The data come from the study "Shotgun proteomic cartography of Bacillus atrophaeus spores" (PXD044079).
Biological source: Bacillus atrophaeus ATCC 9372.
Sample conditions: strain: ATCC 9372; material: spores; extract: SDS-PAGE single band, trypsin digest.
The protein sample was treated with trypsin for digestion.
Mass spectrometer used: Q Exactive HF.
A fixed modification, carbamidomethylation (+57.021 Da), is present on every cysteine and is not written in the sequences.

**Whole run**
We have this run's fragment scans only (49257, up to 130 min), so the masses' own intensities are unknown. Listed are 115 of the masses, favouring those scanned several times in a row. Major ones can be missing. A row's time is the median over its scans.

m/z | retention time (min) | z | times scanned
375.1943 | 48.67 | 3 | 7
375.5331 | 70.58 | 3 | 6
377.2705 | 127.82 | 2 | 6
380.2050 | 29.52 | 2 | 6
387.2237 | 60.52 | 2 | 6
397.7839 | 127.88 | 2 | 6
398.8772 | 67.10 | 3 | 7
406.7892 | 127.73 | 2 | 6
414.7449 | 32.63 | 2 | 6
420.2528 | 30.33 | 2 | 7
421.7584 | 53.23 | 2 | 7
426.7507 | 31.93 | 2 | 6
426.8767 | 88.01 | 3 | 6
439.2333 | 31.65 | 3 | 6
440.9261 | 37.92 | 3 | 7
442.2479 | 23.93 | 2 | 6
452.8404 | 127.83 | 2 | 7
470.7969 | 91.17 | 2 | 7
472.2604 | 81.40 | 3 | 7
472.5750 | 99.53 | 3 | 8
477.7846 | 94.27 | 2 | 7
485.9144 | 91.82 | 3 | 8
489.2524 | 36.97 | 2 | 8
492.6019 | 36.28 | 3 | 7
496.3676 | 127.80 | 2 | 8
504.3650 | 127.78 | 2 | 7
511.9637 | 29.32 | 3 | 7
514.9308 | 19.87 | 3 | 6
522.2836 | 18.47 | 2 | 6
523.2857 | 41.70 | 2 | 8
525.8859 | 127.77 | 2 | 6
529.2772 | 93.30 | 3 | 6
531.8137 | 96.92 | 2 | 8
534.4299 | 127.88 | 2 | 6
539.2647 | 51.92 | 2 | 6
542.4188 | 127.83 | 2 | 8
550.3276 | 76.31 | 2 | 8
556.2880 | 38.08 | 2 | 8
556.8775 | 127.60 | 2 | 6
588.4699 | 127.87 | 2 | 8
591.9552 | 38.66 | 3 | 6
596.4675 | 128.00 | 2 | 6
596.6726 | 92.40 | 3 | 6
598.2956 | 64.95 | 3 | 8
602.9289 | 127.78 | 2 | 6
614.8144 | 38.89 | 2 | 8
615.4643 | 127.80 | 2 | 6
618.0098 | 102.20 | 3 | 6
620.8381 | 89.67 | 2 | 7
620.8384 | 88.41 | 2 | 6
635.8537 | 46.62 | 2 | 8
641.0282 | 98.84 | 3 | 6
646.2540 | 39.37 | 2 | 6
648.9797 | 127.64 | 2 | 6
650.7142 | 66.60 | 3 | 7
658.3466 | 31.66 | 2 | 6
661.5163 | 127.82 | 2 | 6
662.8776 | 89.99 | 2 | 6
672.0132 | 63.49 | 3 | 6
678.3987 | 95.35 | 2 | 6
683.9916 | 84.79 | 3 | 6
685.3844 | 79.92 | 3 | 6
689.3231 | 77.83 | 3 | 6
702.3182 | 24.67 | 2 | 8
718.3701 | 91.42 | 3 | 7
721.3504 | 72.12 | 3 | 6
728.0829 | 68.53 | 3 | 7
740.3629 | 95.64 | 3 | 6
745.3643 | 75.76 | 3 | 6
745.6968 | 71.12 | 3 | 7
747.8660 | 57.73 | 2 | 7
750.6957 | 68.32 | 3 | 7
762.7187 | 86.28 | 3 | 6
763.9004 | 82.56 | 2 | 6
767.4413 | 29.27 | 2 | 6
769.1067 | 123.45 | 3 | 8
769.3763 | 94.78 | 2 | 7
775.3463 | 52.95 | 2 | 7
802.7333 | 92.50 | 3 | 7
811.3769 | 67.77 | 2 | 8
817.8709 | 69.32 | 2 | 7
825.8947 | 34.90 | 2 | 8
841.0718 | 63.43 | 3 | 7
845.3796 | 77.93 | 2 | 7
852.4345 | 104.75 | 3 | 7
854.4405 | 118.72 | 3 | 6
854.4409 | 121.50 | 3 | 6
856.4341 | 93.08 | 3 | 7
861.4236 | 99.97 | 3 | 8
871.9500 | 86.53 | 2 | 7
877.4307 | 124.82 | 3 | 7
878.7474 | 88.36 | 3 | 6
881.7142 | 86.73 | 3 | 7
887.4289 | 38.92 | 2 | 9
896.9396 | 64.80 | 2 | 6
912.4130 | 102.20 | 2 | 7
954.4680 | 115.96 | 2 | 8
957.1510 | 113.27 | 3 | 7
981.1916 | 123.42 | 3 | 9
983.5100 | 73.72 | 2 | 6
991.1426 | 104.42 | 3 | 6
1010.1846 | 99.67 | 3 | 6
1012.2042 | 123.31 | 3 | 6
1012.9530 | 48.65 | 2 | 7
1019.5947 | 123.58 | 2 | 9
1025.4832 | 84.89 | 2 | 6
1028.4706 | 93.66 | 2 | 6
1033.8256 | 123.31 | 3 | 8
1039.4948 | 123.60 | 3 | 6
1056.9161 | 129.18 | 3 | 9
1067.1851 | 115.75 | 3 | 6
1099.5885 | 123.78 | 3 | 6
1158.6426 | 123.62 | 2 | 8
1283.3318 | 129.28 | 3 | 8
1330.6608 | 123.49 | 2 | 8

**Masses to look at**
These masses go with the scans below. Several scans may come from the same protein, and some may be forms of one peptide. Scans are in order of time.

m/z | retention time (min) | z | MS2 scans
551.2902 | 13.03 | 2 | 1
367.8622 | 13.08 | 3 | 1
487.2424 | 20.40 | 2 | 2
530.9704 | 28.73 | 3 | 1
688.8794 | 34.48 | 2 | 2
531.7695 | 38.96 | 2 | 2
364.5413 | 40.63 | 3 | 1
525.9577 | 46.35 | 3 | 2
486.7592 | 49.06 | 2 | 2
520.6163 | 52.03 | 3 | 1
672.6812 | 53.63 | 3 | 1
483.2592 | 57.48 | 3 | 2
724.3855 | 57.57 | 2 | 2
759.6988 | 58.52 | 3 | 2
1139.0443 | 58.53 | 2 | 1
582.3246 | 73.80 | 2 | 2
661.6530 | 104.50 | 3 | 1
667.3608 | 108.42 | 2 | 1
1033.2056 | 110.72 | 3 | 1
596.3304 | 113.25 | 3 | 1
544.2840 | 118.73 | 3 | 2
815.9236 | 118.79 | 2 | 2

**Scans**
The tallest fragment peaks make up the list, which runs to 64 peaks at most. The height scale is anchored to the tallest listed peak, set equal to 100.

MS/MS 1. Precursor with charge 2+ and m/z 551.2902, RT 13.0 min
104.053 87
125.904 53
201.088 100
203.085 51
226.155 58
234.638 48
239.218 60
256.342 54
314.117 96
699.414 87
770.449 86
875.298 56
Sequences that fit:
  EAMAGQAAPKK - 0.90
Protein: Germination protease (gpr, A0ABM5LZ34)
Fragment annotation: 699.414 [y7], 770.449 [y8], 201.088 [b2], 314.117 [b3-18], 203.085 [internal AM], 226.155 [internal PK], 104.053 [imm. M]

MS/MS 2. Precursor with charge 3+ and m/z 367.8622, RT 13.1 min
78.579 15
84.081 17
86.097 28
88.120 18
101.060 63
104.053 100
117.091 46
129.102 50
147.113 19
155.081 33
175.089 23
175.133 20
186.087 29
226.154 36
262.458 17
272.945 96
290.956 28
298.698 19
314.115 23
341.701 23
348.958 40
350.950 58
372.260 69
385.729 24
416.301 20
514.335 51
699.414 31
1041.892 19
Sequences that fit:
  EAMAGQAAPKK - 0.99
Protein: Germination protease (gpr, A0ABM5LZ34)
Fragment annotation: 147.113 [y1], 372.260 [y3], 514.335 [y5], 699.414 [y7], 385.729 [y8(2+)], 129.102 [y1-18], 341.701 [y7-17(2+)], 314.115 [b3-18], 84.081 [imm. K-17], 104.053 [imm. M]

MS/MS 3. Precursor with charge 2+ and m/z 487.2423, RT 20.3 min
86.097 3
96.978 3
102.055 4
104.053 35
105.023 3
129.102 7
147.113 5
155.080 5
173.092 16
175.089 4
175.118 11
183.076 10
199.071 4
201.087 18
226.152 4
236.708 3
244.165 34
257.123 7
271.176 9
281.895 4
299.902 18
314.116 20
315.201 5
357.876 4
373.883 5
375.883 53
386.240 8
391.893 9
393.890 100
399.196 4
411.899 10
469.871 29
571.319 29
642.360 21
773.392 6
Compared with scan 2, the neutral mass is about 128.09 Da lighter. Recurring here: that scan's y1. Moved by the same mass: scan 2's y3 to 244.165 (y2 here), y5 to 386.240 (y4 here), y7 to 571.319 (y6 here).
Sequences that fit:
  EAMAGQAAPK - 0.99
Protein: Germination protease (gpr, A0ABM5LZ34)
Fragment annotation: 147.113 [y1], 244.165 [y2], 315.201 [y3], 386.240 [y4], 571.319 [y6], 642.360 [y7], 773.392 [y8], 201.087 [b2], 129.102 [y1-18], 183.076 [b2-18], 314.116 [b3-18], 102.055 [a1], 173.092 [a2], 257.123 [internal AGQ], 104.053 [imm. M]

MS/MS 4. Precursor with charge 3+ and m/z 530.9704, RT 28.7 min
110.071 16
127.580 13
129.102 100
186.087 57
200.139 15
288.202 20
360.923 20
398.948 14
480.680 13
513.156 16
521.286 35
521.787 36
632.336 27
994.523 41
Sequences that fit:
  KKSELDVNQFLIR with an M+1 precursor - 0.45
Protein: Germination protease (gpr, A0ABM5LZ34), if the peptide is right
Fragment annotation: 288.202 [y2], 129.102 [b2(2+)], 521.787 [b9(2+)]

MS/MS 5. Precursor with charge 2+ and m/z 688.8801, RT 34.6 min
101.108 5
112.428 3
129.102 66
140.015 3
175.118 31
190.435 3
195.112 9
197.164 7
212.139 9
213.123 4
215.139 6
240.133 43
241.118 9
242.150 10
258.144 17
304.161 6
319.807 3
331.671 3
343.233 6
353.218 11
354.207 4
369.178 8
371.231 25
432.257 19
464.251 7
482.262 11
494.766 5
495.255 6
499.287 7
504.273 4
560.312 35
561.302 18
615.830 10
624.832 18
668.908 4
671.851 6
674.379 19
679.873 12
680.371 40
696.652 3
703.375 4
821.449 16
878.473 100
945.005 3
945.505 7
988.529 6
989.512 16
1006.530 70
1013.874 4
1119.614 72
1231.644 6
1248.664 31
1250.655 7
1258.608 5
Sequences that fit:
  KEIQGFIEKER - 0.99
Protein: Germination protease (gpr, A0ABM5LZ34)
Fragment annotation: 175.118 [y1], 304.161 [y2], 432.257 [y3], 561.302 [y4], 674.379 [y5], 821.449 [y6], 878.473 [y7], 1006.530 [y8], 1119.614 [y9], 560.312 [y9(2+)], 1248.664 [y10], 624.832 [y10(2+)], 258.144 [b2], 371.231 [b3], 499.287 [b4], 703.375 [b6], 945.505 [b8], 989.512 [y8-17], 494.766 [y8-18(2+)], 495.255 [y8-17(2+)], 615.830 [y10-18(2+)], 240.133 [b2-18], 241.118 [b2-17], 353.218 [b3-18], 482.262 [b4-17], 464.251 [b8-18(2+)], 101.108 [a1], 343.233 [a3], 679.873 [precursor-18(2+)], 680.371 [precursor-17(2+)], 242.150 [internal IQ]

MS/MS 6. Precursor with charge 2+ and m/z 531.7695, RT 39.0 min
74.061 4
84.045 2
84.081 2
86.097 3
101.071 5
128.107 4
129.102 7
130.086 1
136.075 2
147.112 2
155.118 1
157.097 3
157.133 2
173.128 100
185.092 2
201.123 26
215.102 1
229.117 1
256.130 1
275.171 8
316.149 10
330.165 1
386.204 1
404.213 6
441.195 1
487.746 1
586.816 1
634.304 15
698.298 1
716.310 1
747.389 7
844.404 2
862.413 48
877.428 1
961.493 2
Sequences that fit:
  TVDITEEGAK - 0.99
Protein: Germination protease (gpr, A0ABM5LZ34)
Fragment annotation: 147.112 [y1], 275.171 [y3], 404.213 [y4], 634.304 [y6], 747.389 [y7], 862.413 [y8], 201.123 [b2], 316.149 [b3], 129.102 [y1-18], 130.086 [y1-17], 386.204 [y4-18], 844.404 [y8-18], 74.061 [a1], 173.128 [a2], 215.102 [internal VD], 229.117 [internal DI], 330.165 [internal DIT], 84.045 [imm. E-18], 84.081 [imm. K-17], 86.097 [imm. L/I]

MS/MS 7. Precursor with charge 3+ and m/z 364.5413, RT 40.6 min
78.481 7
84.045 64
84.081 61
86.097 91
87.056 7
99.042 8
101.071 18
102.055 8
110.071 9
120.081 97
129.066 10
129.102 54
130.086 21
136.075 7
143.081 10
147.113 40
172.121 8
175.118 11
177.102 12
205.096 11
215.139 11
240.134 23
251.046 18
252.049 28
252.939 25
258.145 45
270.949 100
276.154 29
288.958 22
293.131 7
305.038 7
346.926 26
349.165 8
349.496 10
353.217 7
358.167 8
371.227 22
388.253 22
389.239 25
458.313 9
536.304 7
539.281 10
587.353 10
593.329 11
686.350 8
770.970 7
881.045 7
Relative to scan 5, the neutral mass is about 285.14 Da lighter. Recurring here: scan 5's b2 and b3. Shifted by that mass: scan 5's y3 to 147.113 (y1 here), y4 to 276.154 (y2 here), y5 to 389.239 (y3 here), y6 to 536.304 (y4 here), y7 to 593.329 (y5 here).
Sequences that fit:
  KEIQGFIEK - 0.99
Protein: Germination protease (gpr, A0ABM5LZ34)
Fragment annotation: 147.113 [y1], 276.154 [y2], 389.239 [y3], 536.304 [y4], 593.329 [y5], 258.145 [b2], 371.227 [b3], 129.102 [y1-18], 130.086 [y1-17], 240.134 [b2-18], 353.217 [b3-18], 539.281 [b5-17], 686.350 [b6-17], 177.102 [internal GF-28], 205.096 [internal GF], 84.045 [imm. E-18], 84.081 [imm. K-17], 86.097 [imm. L/I], 101.071 [imm. Q], 102.055 [imm. E], 120.081 [imm. F]

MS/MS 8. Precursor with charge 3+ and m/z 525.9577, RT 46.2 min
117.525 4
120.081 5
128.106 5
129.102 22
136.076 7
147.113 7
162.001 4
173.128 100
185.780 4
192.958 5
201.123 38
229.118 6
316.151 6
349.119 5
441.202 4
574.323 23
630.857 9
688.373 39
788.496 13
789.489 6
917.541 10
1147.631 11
Relative to scan 6, the neutral mass is about 513.33 Da heavier. Shared peaks include scan 6's b2, b3 and y1. Shifted by that mass: that scan's y3 to 788.496 (y8 here), y4 to 917.541 (y9 here), y6 to 1147.631 (y11 here).
Sequences that fit:
  TVDITEEGAKLSGKK - 0.90
Protein: Germination protease (gpr, A0ABM5LZ34)
Fragment annotation: 147.113 [y1], 788.496 [y8], 917.541 [y9], 1147.631 [y11], 574.323 [y11(2+)], 630.857 [y12(2+)], 688.373 [y13(2+)], 201.123 [b2], 316.151 [b3], 129.102 [y1-18], 173.128 [a2], 229.118 [internal DI]

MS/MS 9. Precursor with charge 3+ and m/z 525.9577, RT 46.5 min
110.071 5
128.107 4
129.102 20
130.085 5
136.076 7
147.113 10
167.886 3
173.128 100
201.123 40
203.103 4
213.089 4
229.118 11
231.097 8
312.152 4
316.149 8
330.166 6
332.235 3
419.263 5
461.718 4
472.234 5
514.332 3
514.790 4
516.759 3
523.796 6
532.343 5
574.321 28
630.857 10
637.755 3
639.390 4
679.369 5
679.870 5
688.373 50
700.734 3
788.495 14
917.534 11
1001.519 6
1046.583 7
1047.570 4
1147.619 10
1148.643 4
Same precursor as scan 8 and at about the same time. Shared peaks include that scan's b3, y1, y8, y9, y11, y11(2+), y12(2+) and y13(2+).
Sequences that fit:
  TVDITEEGAKLSGKK - 0.99
Protein: Germination protease (gpr, A0ABM5LZ34)
Fragment annotation: 147.113 [y1], 332.235 [y3], 419.263 [y4], 532.343 [y5], 788.495 [y8], 917.534 [y9], 1046.583 [y10], 523.796 [y10(2+)], 1147.619 [y11], 574.321 [y11(2+)], 630.857 [y12(2+)], 688.373 [y13(2+)], 201.123 [b2], 316.149 [b3], 129.102 [y1-18], 130.085 [y1-17], 514.332 [y5-18], 514.790 [y10-18(2+)], 679.369 [y13-18(2+)], 679.870 [y13-17(2+)], 173.128 [a2], 203.103 [internal TE-28], 229.118 [internal DI], 231.097 [internal TE], 330.166 [internal DIT]

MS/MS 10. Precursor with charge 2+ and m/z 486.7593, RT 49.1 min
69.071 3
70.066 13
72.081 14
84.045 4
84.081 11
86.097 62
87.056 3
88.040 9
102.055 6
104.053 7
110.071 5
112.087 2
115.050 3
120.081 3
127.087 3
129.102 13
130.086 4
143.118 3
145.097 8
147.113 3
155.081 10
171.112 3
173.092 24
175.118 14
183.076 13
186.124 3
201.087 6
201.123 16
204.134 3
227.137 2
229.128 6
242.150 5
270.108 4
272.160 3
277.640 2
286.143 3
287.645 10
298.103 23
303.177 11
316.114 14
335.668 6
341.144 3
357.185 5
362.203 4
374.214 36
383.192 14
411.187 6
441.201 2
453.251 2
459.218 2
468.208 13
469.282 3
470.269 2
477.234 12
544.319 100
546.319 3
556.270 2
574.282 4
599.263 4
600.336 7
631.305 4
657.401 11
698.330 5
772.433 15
Sequences that fit:
  EADIGIAGAR - 0.99
Protein: 4-hydroxy-3-methylbut-2-en-1-yl diphosphate synthase (flavodoxin) (ispG, A0ABM5LZ20)
Fragment annotation: 175.118 [y1], 303.177 [y3], 374.214 [y4], 544.319 [y6], 657.401 [y7], 772.433 [y8], 201.087 [b2], 316.114 [b3], 229.128 [y2-17], 357.185 [y4-17], 470.269 [y5-17], 183.076 [b2-18], 298.103 [b3-18], 411.187 [b4-18], 468.208 [b5-18], 102.055 [a1], 173.092 [a2], 143.118 [internal IG-28], 171.112 [internal IG], 242.150 [internal GIA], 84.045 [imm. E-18], 86.097 [imm. L/I], 88.040 [imm. D], 112.087 [imm. R-17]

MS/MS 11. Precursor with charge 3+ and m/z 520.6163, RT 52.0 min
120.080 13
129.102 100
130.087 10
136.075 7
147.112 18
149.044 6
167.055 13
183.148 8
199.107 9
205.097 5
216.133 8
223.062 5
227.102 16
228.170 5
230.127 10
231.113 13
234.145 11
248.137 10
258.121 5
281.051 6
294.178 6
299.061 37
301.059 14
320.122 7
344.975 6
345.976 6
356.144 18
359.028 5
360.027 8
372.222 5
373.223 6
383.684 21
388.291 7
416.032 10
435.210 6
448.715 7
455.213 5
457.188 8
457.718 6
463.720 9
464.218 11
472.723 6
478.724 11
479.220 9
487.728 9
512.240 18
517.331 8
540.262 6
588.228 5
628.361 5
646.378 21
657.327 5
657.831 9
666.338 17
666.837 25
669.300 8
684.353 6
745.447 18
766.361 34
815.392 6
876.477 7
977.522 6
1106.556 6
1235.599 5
Sequences that fit:
  KVPEETMVEELKK - 0.99
Protein: 4-hydroxy-3-methylbut-2-en-1-yl diphosphate synthase (flavodoxin) (ispG, A0ABM5LZ20)
Fragment annotation: 147.112 [y1], 388.291 [y3], 517.331 [y4], 646.378 [y5], 745.447 [y6], 373.223 [y6(2+)], 876.477 [y7], 977.522 [y8], 1106.556 [y9], 1235.599 [y10], 666.837 [y11(2+)], 228.170 [b2], 684.353 [b6], 815.392 [b7], 129.102 [y1-18], 130.087 [y1-17], 628.361 [y5-18], 657.831 [y11-18(2+)], 666.338 [b6-18], 356.144 [internal PEE], 455.213 [internal VPEE], 457.188 [internal PEET], 588.228 [internal PEETM]

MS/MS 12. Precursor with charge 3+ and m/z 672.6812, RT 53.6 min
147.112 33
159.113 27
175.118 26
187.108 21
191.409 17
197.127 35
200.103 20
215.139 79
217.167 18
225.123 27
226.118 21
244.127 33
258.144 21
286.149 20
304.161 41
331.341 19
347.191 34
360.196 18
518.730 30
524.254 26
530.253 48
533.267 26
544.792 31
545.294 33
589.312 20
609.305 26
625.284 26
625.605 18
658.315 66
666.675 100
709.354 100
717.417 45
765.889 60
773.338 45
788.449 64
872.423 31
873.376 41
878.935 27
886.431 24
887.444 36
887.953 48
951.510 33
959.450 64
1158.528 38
Sequences that fit:
  EIDKLAEEHYAKLEAEK - 0.99
Protein: 4-hydroxy-3-methylbut-2-en-1-yl diphosphate synthase (flavodoxin) (ispG, A0ABM5LZ20)
Fragment annotation: 147.112 [y1], 347.191 [y3], 589.312 [y5], 717.417 [y6], 788.449 [y7], 951.510 [y8], 544.792 [y9(2+)], 609.305 [y10(2+)], 709.354 [y12(2+)], 765.889 [y13(2+)], 887.444 [y15(2+)], 533.267 [b9(2+)], 258.144 [y2-18], 878.935 [y15-17(2+)], 225.123 [b2-18], 524.254 [b9-18(2+)], 215.139 [a2], 666.675 [precursor-18(3+)], 244.127 [internal DK], 545.294 [y9(2+) isotope], 887.953 [y15(2+) isotope]

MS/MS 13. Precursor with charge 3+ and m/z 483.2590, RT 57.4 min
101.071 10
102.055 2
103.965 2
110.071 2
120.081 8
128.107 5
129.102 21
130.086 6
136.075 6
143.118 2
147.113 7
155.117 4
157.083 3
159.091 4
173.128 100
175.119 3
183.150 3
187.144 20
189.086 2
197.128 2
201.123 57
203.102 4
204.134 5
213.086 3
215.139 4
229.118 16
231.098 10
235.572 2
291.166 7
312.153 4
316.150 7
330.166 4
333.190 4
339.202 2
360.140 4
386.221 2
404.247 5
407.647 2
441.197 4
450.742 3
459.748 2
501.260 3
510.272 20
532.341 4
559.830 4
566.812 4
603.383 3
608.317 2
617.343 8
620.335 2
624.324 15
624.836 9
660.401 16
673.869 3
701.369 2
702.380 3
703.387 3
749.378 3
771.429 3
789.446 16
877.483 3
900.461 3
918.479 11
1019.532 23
Compared with scan 8, the neutral mass is about 128.10 Da lighter. Recurring here: scan 8's b2, b3 and y1. Moved by the same mass, divided by the ion's charge: that scan's y8 to 660.401 (y7 here), y9 to 789.446 (y8 here), y11 to 1019.532 (y10 here), y11(2+) to 510.272 (y10(2+) here), y12(2+) to 566.812 (y11(2+) here).
Sequences that fit:
  TVDITEEGAKLSGK - 0.99
Protein: Germination protease (gpr, A0ABM5LZ34)
Fragment annotation: 147.113 [y1], 204.134 [y2], 291.166 [y3], 404.247 [y4], 532.341 [y5], 603.383 [y6], 660.401 [y7], 789.446 [y8], 918.479 [y9], 459.748 [y9(2+)], 1019.532 [y10], 510.272 [y10(2+)], 566.812 [y11(2+)], 624.324 [y12(2+)], 673.869 [y13(2+)], 201.123 [b2], 316.150 [b3], 129.102 [y1-18], 130.086 [y1-17], 771.429 [y8-18], 386.221 [y8-18(2+)], 450.742 [y9-18(2+)], 501.260 [y10-18(2+)], 173.128 [a2], 187.144 [internal IT-28], 197.128 [internal IT-18], 203.102 [internal TE-28], 213.086 [internal TE-18], 215.139 [internal IT], 229.118 [internal DI], 231.098 [internal TE], 312.153 [internal DIT-18], 330.166 [internal DIT], 360.140 [internal TEE], 102.055 [imm. E]

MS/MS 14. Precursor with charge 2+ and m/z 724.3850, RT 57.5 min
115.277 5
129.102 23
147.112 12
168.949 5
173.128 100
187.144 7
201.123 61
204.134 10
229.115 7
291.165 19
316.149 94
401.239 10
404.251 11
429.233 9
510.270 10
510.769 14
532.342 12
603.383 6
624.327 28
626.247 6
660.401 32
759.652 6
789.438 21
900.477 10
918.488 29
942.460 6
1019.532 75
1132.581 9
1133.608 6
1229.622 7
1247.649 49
Same neutral mass as scan 13, at another charge and at about the same time. The peaks in common include scan 13's y5, y6, y7, y8, y9, y10, y10(2+) and y12(2+).
Sequences that fit:
  TVDITEEGAKLSGK - 0.99
Protein: Germination protease (gpr, A0ABM5LZ34)
Fragment annotation: 147.112 [y1], 204.134 [y2], 291.165 [y3], 404.251 [y4], 532.342 [y5], 603.383 [y6], 660.401 [y7], 789.438 [y8], 918.488 [y9], 1019.532 [y10], 510.270 [y10(2+)], 1247.649 [y12], 624.327 [y12(2+)], 201.123 [b2], 316.149 [b3], 429.233 [b4], 129.102 [y1-18], 900.477 [y9-18], 1229.622 [y12-18], 173.128 [a2], 401.239 [a4], 229.115 [internal DI]

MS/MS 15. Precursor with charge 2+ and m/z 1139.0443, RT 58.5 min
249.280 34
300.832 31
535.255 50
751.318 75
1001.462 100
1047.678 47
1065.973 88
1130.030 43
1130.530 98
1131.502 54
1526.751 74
Sequences that fit:
  YLTIEAQGIREHDSEMQEK - 0.60
Protein: Germination protease (gpr, A0ABM5LZ34), if the peptide is right
Fragment annotation: 535.255 [y4], 751.318 [y6], 1526.751 [b13], 1001.462 [b17(2+)], 1065.973 [b18(2+)], 1130.030 [precursor-18(2+)], 1130.530 [precursor-17(2+)]

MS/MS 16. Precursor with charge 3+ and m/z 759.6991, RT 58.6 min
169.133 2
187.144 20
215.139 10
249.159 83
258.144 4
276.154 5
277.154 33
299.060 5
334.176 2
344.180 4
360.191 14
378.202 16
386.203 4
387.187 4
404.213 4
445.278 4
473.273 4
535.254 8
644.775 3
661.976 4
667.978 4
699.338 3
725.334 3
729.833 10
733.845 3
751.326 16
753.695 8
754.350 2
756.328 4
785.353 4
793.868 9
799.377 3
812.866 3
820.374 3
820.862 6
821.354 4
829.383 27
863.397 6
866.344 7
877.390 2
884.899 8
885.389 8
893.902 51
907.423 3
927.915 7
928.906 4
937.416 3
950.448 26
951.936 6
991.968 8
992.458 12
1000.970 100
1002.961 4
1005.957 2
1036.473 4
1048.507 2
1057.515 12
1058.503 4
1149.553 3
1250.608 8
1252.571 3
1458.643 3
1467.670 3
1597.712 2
Sequences that fit:
  YLTIEAQGIREHDSEMQEK - 0.99
Protein: Germination protease (gpr, A0ABM5LZ34)
Fragment annotation: 276.154 [y2], 404.213 [y3], 535.254 [y4], 751.326 [y6], 866.344 [y7], 644.775 [y10(2+)], 1458.643 [y12], 729.833 [y12(2+)], 793.868 [y13(2+)], 829.383 [y14(2+)], 893.902 [y15(2+)], 950.448 [y16(2+)], 1000.970 [y17(2+)], 1057.515 [y18(2+)], 277.154 [b2], 378.202 [b3], 258.144 [y2-18], 386.203 [y3-18], 387.187 [y3-17], 785.353 [y13-17(2+)], 820.374 [y14-18(2+)], 820.862 [y14-17(2+)], 884.899 [y15-18(2+)], 885.389 [y15-17(2+)], 991.968 [y17-18(2+)], 1048.507 [y18-18(2+)], 360.191 [b3-18], 473.273 [b4-18], 863.397 [b15-17(2+)], 992.458 [b17-18(2+)], 249.159 [a2], 753.695 [precursor-18(3+)], 187.144 [internal LT-28], 215.139 [internal LT], 344.180 [internal TIE]

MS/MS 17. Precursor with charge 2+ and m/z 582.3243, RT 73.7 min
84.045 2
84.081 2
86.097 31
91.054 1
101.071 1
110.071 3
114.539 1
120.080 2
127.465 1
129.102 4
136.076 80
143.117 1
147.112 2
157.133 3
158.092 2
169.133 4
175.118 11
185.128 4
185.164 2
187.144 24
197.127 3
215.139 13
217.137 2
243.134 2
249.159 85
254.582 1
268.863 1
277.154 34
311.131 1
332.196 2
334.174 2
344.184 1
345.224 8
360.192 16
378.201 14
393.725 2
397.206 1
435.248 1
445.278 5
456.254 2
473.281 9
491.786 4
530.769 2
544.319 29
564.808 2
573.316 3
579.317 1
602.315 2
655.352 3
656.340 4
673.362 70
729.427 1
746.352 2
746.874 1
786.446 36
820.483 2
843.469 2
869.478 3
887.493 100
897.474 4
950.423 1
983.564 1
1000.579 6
Against scan 16, the neutral mass is about 1113.44 Da lighter. Recurring here: that scan's b2 and b3. Shifted by that mass, divided by the ion's charge: scan 16's y16(2+) to 393.725 (y7(2+) here).
Sequences that fit:
  YLTIEAQGIR - 0.99
Protein: Germination protease (gpr, A0ABM5LZ34)
Fragment annotation: 175.118 [y1], 345.224 [y3], 473.281 [y4], 544.319 [y5], 673.362 [y6], 786.446 [y7], 393.725 [y7(2+)], 887.493 [y8], 1000.579 [y9], 277.154 [b2], 378.201 [b3], 158.092 [y1-17], 456.254 [y4-17], 655.352 [y6-18], 656.340 [y6-17], 869.478 [y8-18], 435.248 [y8-18(2+)], 491.786 [y9-18(2+)], 360.192 [b3-18], 602.315 [b5-18], 249.159 [a2], 573.316 [precursor-18(2+)], 187.144 [internal LT-28], 197.127 [internal LT-18], 215.139 [internal LT], 243.134 [internal IE], 344.184 [internal TIE], 84.045 [imm. E-18], 86.097 [imm. L/I], 101.071 [imm. Q], 136.076 [imm. Y]

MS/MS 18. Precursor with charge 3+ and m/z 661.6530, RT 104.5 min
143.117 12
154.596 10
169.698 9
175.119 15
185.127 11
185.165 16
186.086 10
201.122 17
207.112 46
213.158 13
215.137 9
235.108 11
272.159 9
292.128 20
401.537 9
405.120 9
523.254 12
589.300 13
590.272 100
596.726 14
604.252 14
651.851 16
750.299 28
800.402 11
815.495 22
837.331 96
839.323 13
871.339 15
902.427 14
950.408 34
Sequences that fit:
  SFGLASNAATLISCPTCGR - 0.90
Protein: 4-hydroxy-3-methylbut-2-en-1-yl diphosphate synthase (flavodoxin) (ispG, A0ABM5LZ20)
Fragment annotation: 175.119 [y1], 590.272 [y5], 750.299 [y6], 837.331 [y7], 950.408 [y8], 235.108 [b2], 292.128 [b3], 523.254 [y9-18(2+)], 902.427 [b10-18], 207.112 [a2], 185.127 [internal LA], 186.086 [internal NA], 201.122 [internal IS], 215.137 [internal TL], 272.159 [internal LAS]

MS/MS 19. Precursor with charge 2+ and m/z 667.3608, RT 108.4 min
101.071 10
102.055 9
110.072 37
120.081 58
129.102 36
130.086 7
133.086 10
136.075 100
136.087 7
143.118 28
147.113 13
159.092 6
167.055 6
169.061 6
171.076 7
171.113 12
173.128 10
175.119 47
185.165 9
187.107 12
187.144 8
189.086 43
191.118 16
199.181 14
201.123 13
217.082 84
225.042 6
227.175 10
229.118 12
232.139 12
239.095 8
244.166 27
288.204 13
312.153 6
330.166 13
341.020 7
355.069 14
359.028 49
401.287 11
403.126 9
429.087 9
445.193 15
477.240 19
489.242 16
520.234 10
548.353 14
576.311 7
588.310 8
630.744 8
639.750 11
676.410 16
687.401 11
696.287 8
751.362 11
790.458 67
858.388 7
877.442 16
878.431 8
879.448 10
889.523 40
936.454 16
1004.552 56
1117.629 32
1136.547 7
Sequences that fit:
  SELDVNQFLIR - 0.99
Protein: Germination protease (gpr, A0ABM5LZ34)
Fragment annotation: 175.119 [y1], 288.204 [y2], 401.287 [y3], 548.353 [y4], 676.410 [y5], 790.458 [y6], 889.523 [y7], 1004.552 [y8], 1117.629 [y9], 217.082 [b2], 330.166 [b3], 445.193 [b4], 312.153 [b3-18], 189.086 [a2], 199.181 [internal LI-28], 201.123 [internal LD-28], 227.175 [internal LI], 229.118 [internal LD], 489.242 [internal VNQF], 101.071 [imm. Q], 102.055 [imm. E], 120.081 [imm. F]

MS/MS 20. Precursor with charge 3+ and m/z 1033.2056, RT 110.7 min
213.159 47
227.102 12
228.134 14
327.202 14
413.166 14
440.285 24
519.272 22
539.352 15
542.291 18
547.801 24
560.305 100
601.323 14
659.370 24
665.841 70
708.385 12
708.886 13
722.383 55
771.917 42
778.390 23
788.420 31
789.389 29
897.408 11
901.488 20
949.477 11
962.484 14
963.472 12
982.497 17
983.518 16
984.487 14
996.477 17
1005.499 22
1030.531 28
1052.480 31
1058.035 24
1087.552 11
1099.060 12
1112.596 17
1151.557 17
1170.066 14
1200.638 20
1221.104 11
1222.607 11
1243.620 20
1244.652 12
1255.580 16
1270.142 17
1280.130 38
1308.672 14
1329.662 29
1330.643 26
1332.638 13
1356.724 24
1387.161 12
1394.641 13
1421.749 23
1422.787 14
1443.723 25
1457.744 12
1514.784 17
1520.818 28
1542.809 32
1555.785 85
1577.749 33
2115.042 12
Sequences that fit: not identified

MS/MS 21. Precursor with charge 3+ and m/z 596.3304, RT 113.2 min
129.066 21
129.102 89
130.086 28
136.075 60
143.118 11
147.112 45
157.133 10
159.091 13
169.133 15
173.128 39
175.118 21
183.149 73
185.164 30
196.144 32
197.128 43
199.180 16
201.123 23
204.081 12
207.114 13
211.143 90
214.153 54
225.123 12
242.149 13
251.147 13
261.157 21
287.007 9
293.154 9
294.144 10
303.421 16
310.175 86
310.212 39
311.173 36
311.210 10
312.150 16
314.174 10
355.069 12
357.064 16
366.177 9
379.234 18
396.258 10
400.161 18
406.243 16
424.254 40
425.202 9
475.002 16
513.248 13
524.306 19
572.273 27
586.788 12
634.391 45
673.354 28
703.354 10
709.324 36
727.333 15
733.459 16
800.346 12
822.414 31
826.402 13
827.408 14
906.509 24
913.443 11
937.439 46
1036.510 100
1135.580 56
Sequences that fit:
  QISIPLVVDIHFDYK - 0.99
Protein: 4-hydroxy-3-methylbut-2-en-1-yl diphosphate synthase (flavodoxin) (ispG, A0ABM5LZ20)
Fragment annotation: 147.112 [y1], 310.175 [y2], 425.202 [y3], 572.273 [y4], 709.324 [y5], 822.414 [y6], 937.439 [y7], 1036.510 [y8], 1135.580 [y9], 673.354 [y11(2+)], 242.149 [b2], 129.102 [y1-18], 130.086 [y1-17], 225.123 [b2-17], 311.173 [b3-18], 312.150 [b3-17], 424.254 [b4-18], 634.391 [b6-18], 733.459 [b7-18], 214.153 [a2], 173.128 [internal IS-28], 183.149 [internal IP-28], 201.123 [internal IS], 211.143 [internal IP], 251.147 [internal IH], 310.212 [internal PLV], 366.177 [internal DIH], 400.161 [internal HFD], 513.248 [internal DIHF], 524.306 [internal PLVVD], 136.075 [imm. Y]

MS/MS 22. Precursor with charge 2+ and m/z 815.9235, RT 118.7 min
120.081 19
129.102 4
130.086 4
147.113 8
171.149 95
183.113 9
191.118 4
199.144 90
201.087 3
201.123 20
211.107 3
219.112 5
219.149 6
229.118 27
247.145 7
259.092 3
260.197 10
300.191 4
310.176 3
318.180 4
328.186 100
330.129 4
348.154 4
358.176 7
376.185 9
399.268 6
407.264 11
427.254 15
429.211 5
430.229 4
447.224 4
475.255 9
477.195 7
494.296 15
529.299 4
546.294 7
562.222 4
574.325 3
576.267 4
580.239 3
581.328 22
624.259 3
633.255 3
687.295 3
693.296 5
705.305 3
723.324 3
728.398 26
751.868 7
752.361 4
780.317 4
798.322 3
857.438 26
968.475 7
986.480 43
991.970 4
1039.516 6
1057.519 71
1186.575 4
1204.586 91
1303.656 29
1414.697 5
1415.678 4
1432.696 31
Sequences that fit:
  VVEVFAEEFSSFLK - 0.99
Protein: Germination protease (gpr, A0ABM5LZ34)
Fragment annotation: 147.113 [y1], 260.197 [y2], 407.264 [y3], 494.296 [y4], 581.328 [y5], 728.398 [y6], 857.438 [y7], 986.480 [y8], 1057.519 [y9], 1204.586 [y10], 1303.656 [y11], 1432.696 [y12], 199.144 [b2], 328.186 [b3], 427.254 [b4], 574.325 [b5], 129.102 [y1-18], 130.086 [y1-17], 968.475 [y8-18], 1039.516 [y9-18], 1186.575 [y10-18], 1414.697 [y12-18], 1415.678 [y12-17], 310.176 [b3-18], 171.149 [a2], 300.191 [a3], 191.118 [internal FA-28], 201.087 [internal AE], 201.123 [internal VE-28], 211.107 [internal VE-18], 219.112 [internal FA], 219.149 [internal VF-28], 229.118 [internal VE], 247.145 [internal VF], 259.092 [internal EE], 318.180 [internal VFA], 330.129 [internal AEE], 348.154 [internal FAE], 358.176 [internal EVF-18], 376.185 [internal EVF], 447.224 [internal EVFA], 475.255 [internal VEVF], 477.195 [internal FAEE], 120.081 [imm. F]

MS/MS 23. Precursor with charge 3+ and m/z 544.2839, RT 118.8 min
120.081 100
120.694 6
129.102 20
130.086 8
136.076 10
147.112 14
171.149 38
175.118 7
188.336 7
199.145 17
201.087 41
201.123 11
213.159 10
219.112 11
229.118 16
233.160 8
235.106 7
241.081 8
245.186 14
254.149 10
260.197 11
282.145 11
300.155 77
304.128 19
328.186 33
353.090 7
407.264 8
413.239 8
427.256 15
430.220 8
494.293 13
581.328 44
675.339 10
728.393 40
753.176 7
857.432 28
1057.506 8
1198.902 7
Same neutral mass as scan 22, at another charge and at about the same time. Recurring here: scan 22's y1, y2, y3, y4, y5, y6, y7 and y9.
Sequences that fit:
  VVEVFAEEFSSFLK - 0.99
Protein: Germination protease (gpr, A0ABM5LZ34)
Fragment annotation: 147.112 [y1], 260.197 [y2], 407.264 [y3], 494.293 [y4], 581.328 [y5], 728.393 [y6], 857.432 [y7], 1057.506 [y9], 199.145 [b2], 328.186 [b3], 427.256 [b4], 129.102 [y1-18], 130.086 [y1-17], 171.149 [a2], 201.087 [internal AE], 201.123 [internal VE-28], 219.112 [internal FA], 229.118 [internal VE], 235.106 [internal FS], 120.081 [imm. F]

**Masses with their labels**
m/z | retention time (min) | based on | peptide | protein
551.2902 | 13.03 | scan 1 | EAMAGQAAPKK | gpr
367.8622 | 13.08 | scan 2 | EAMAGQAAPKK | gpr
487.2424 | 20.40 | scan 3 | EAMAGQAAPK | gpr
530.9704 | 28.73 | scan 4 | KKSELDVNQFLIR with an M+1 precursor (only a guess) | gpr, if the peptide is right
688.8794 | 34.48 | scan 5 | KEIQGFIEKER | gpr
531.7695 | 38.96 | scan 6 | TVDITEEGAK | gpr
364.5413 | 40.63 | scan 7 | KEIQGFIEK | gpr
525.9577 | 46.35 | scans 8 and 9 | TVDITEEGAKLSGKK | gpr
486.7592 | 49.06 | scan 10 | EADIGIAGAR | ispG
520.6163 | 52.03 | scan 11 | KVPEETMVEELKK | ispG
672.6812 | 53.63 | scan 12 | EIDKLAEEHYAKLEAEK | ispG
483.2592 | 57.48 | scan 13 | TVDITEEGAKLSGK | gpr
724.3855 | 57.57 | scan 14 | TVDITEEGAKLSGK | gpr
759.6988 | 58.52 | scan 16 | YLTIEAQGIREHDSEMQEK | gpr
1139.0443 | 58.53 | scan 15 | YLTIEAQGIREHDSEMQEK (uncertain) | gpr, if the peptide is right
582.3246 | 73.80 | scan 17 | YLTIEAQGIR | gpr
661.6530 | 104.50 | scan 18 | SFGLASNAATLISCPTCGR | ispG
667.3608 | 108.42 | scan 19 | SELDVNQFLIR | gpr
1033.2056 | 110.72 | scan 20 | not assigned | -
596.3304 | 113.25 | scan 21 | QISIPLVVDIHFDYK | ispG
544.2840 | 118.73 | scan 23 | VVEVFAEEFSSFLK | gpr
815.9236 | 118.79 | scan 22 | VVEVFAEEFSSFLK | gpr

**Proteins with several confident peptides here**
- Scans 1, 2, 3, 5, 6, 7, 8, 9, 13, 14, 16, 17, 19, 22 and 23: 11 peptides of Germination protease (gpr, A0ABM5LZ34). These scans cover residues 4-14, 23-43, 52-66 and 70-102 of its 367 residues. Scans 4 and 15 may belong here too.
- Scans 10, 11, 12, 18 and 21: 5 peptides of 4-hydroxy-3-methylbut-2-en-1-yl diphosphate synthase (flavodoxin) (ispG, A0ABM5LZ20). These scans cover residues 76-90, 255-273, 313-322 and 336-365 of its 370 residues.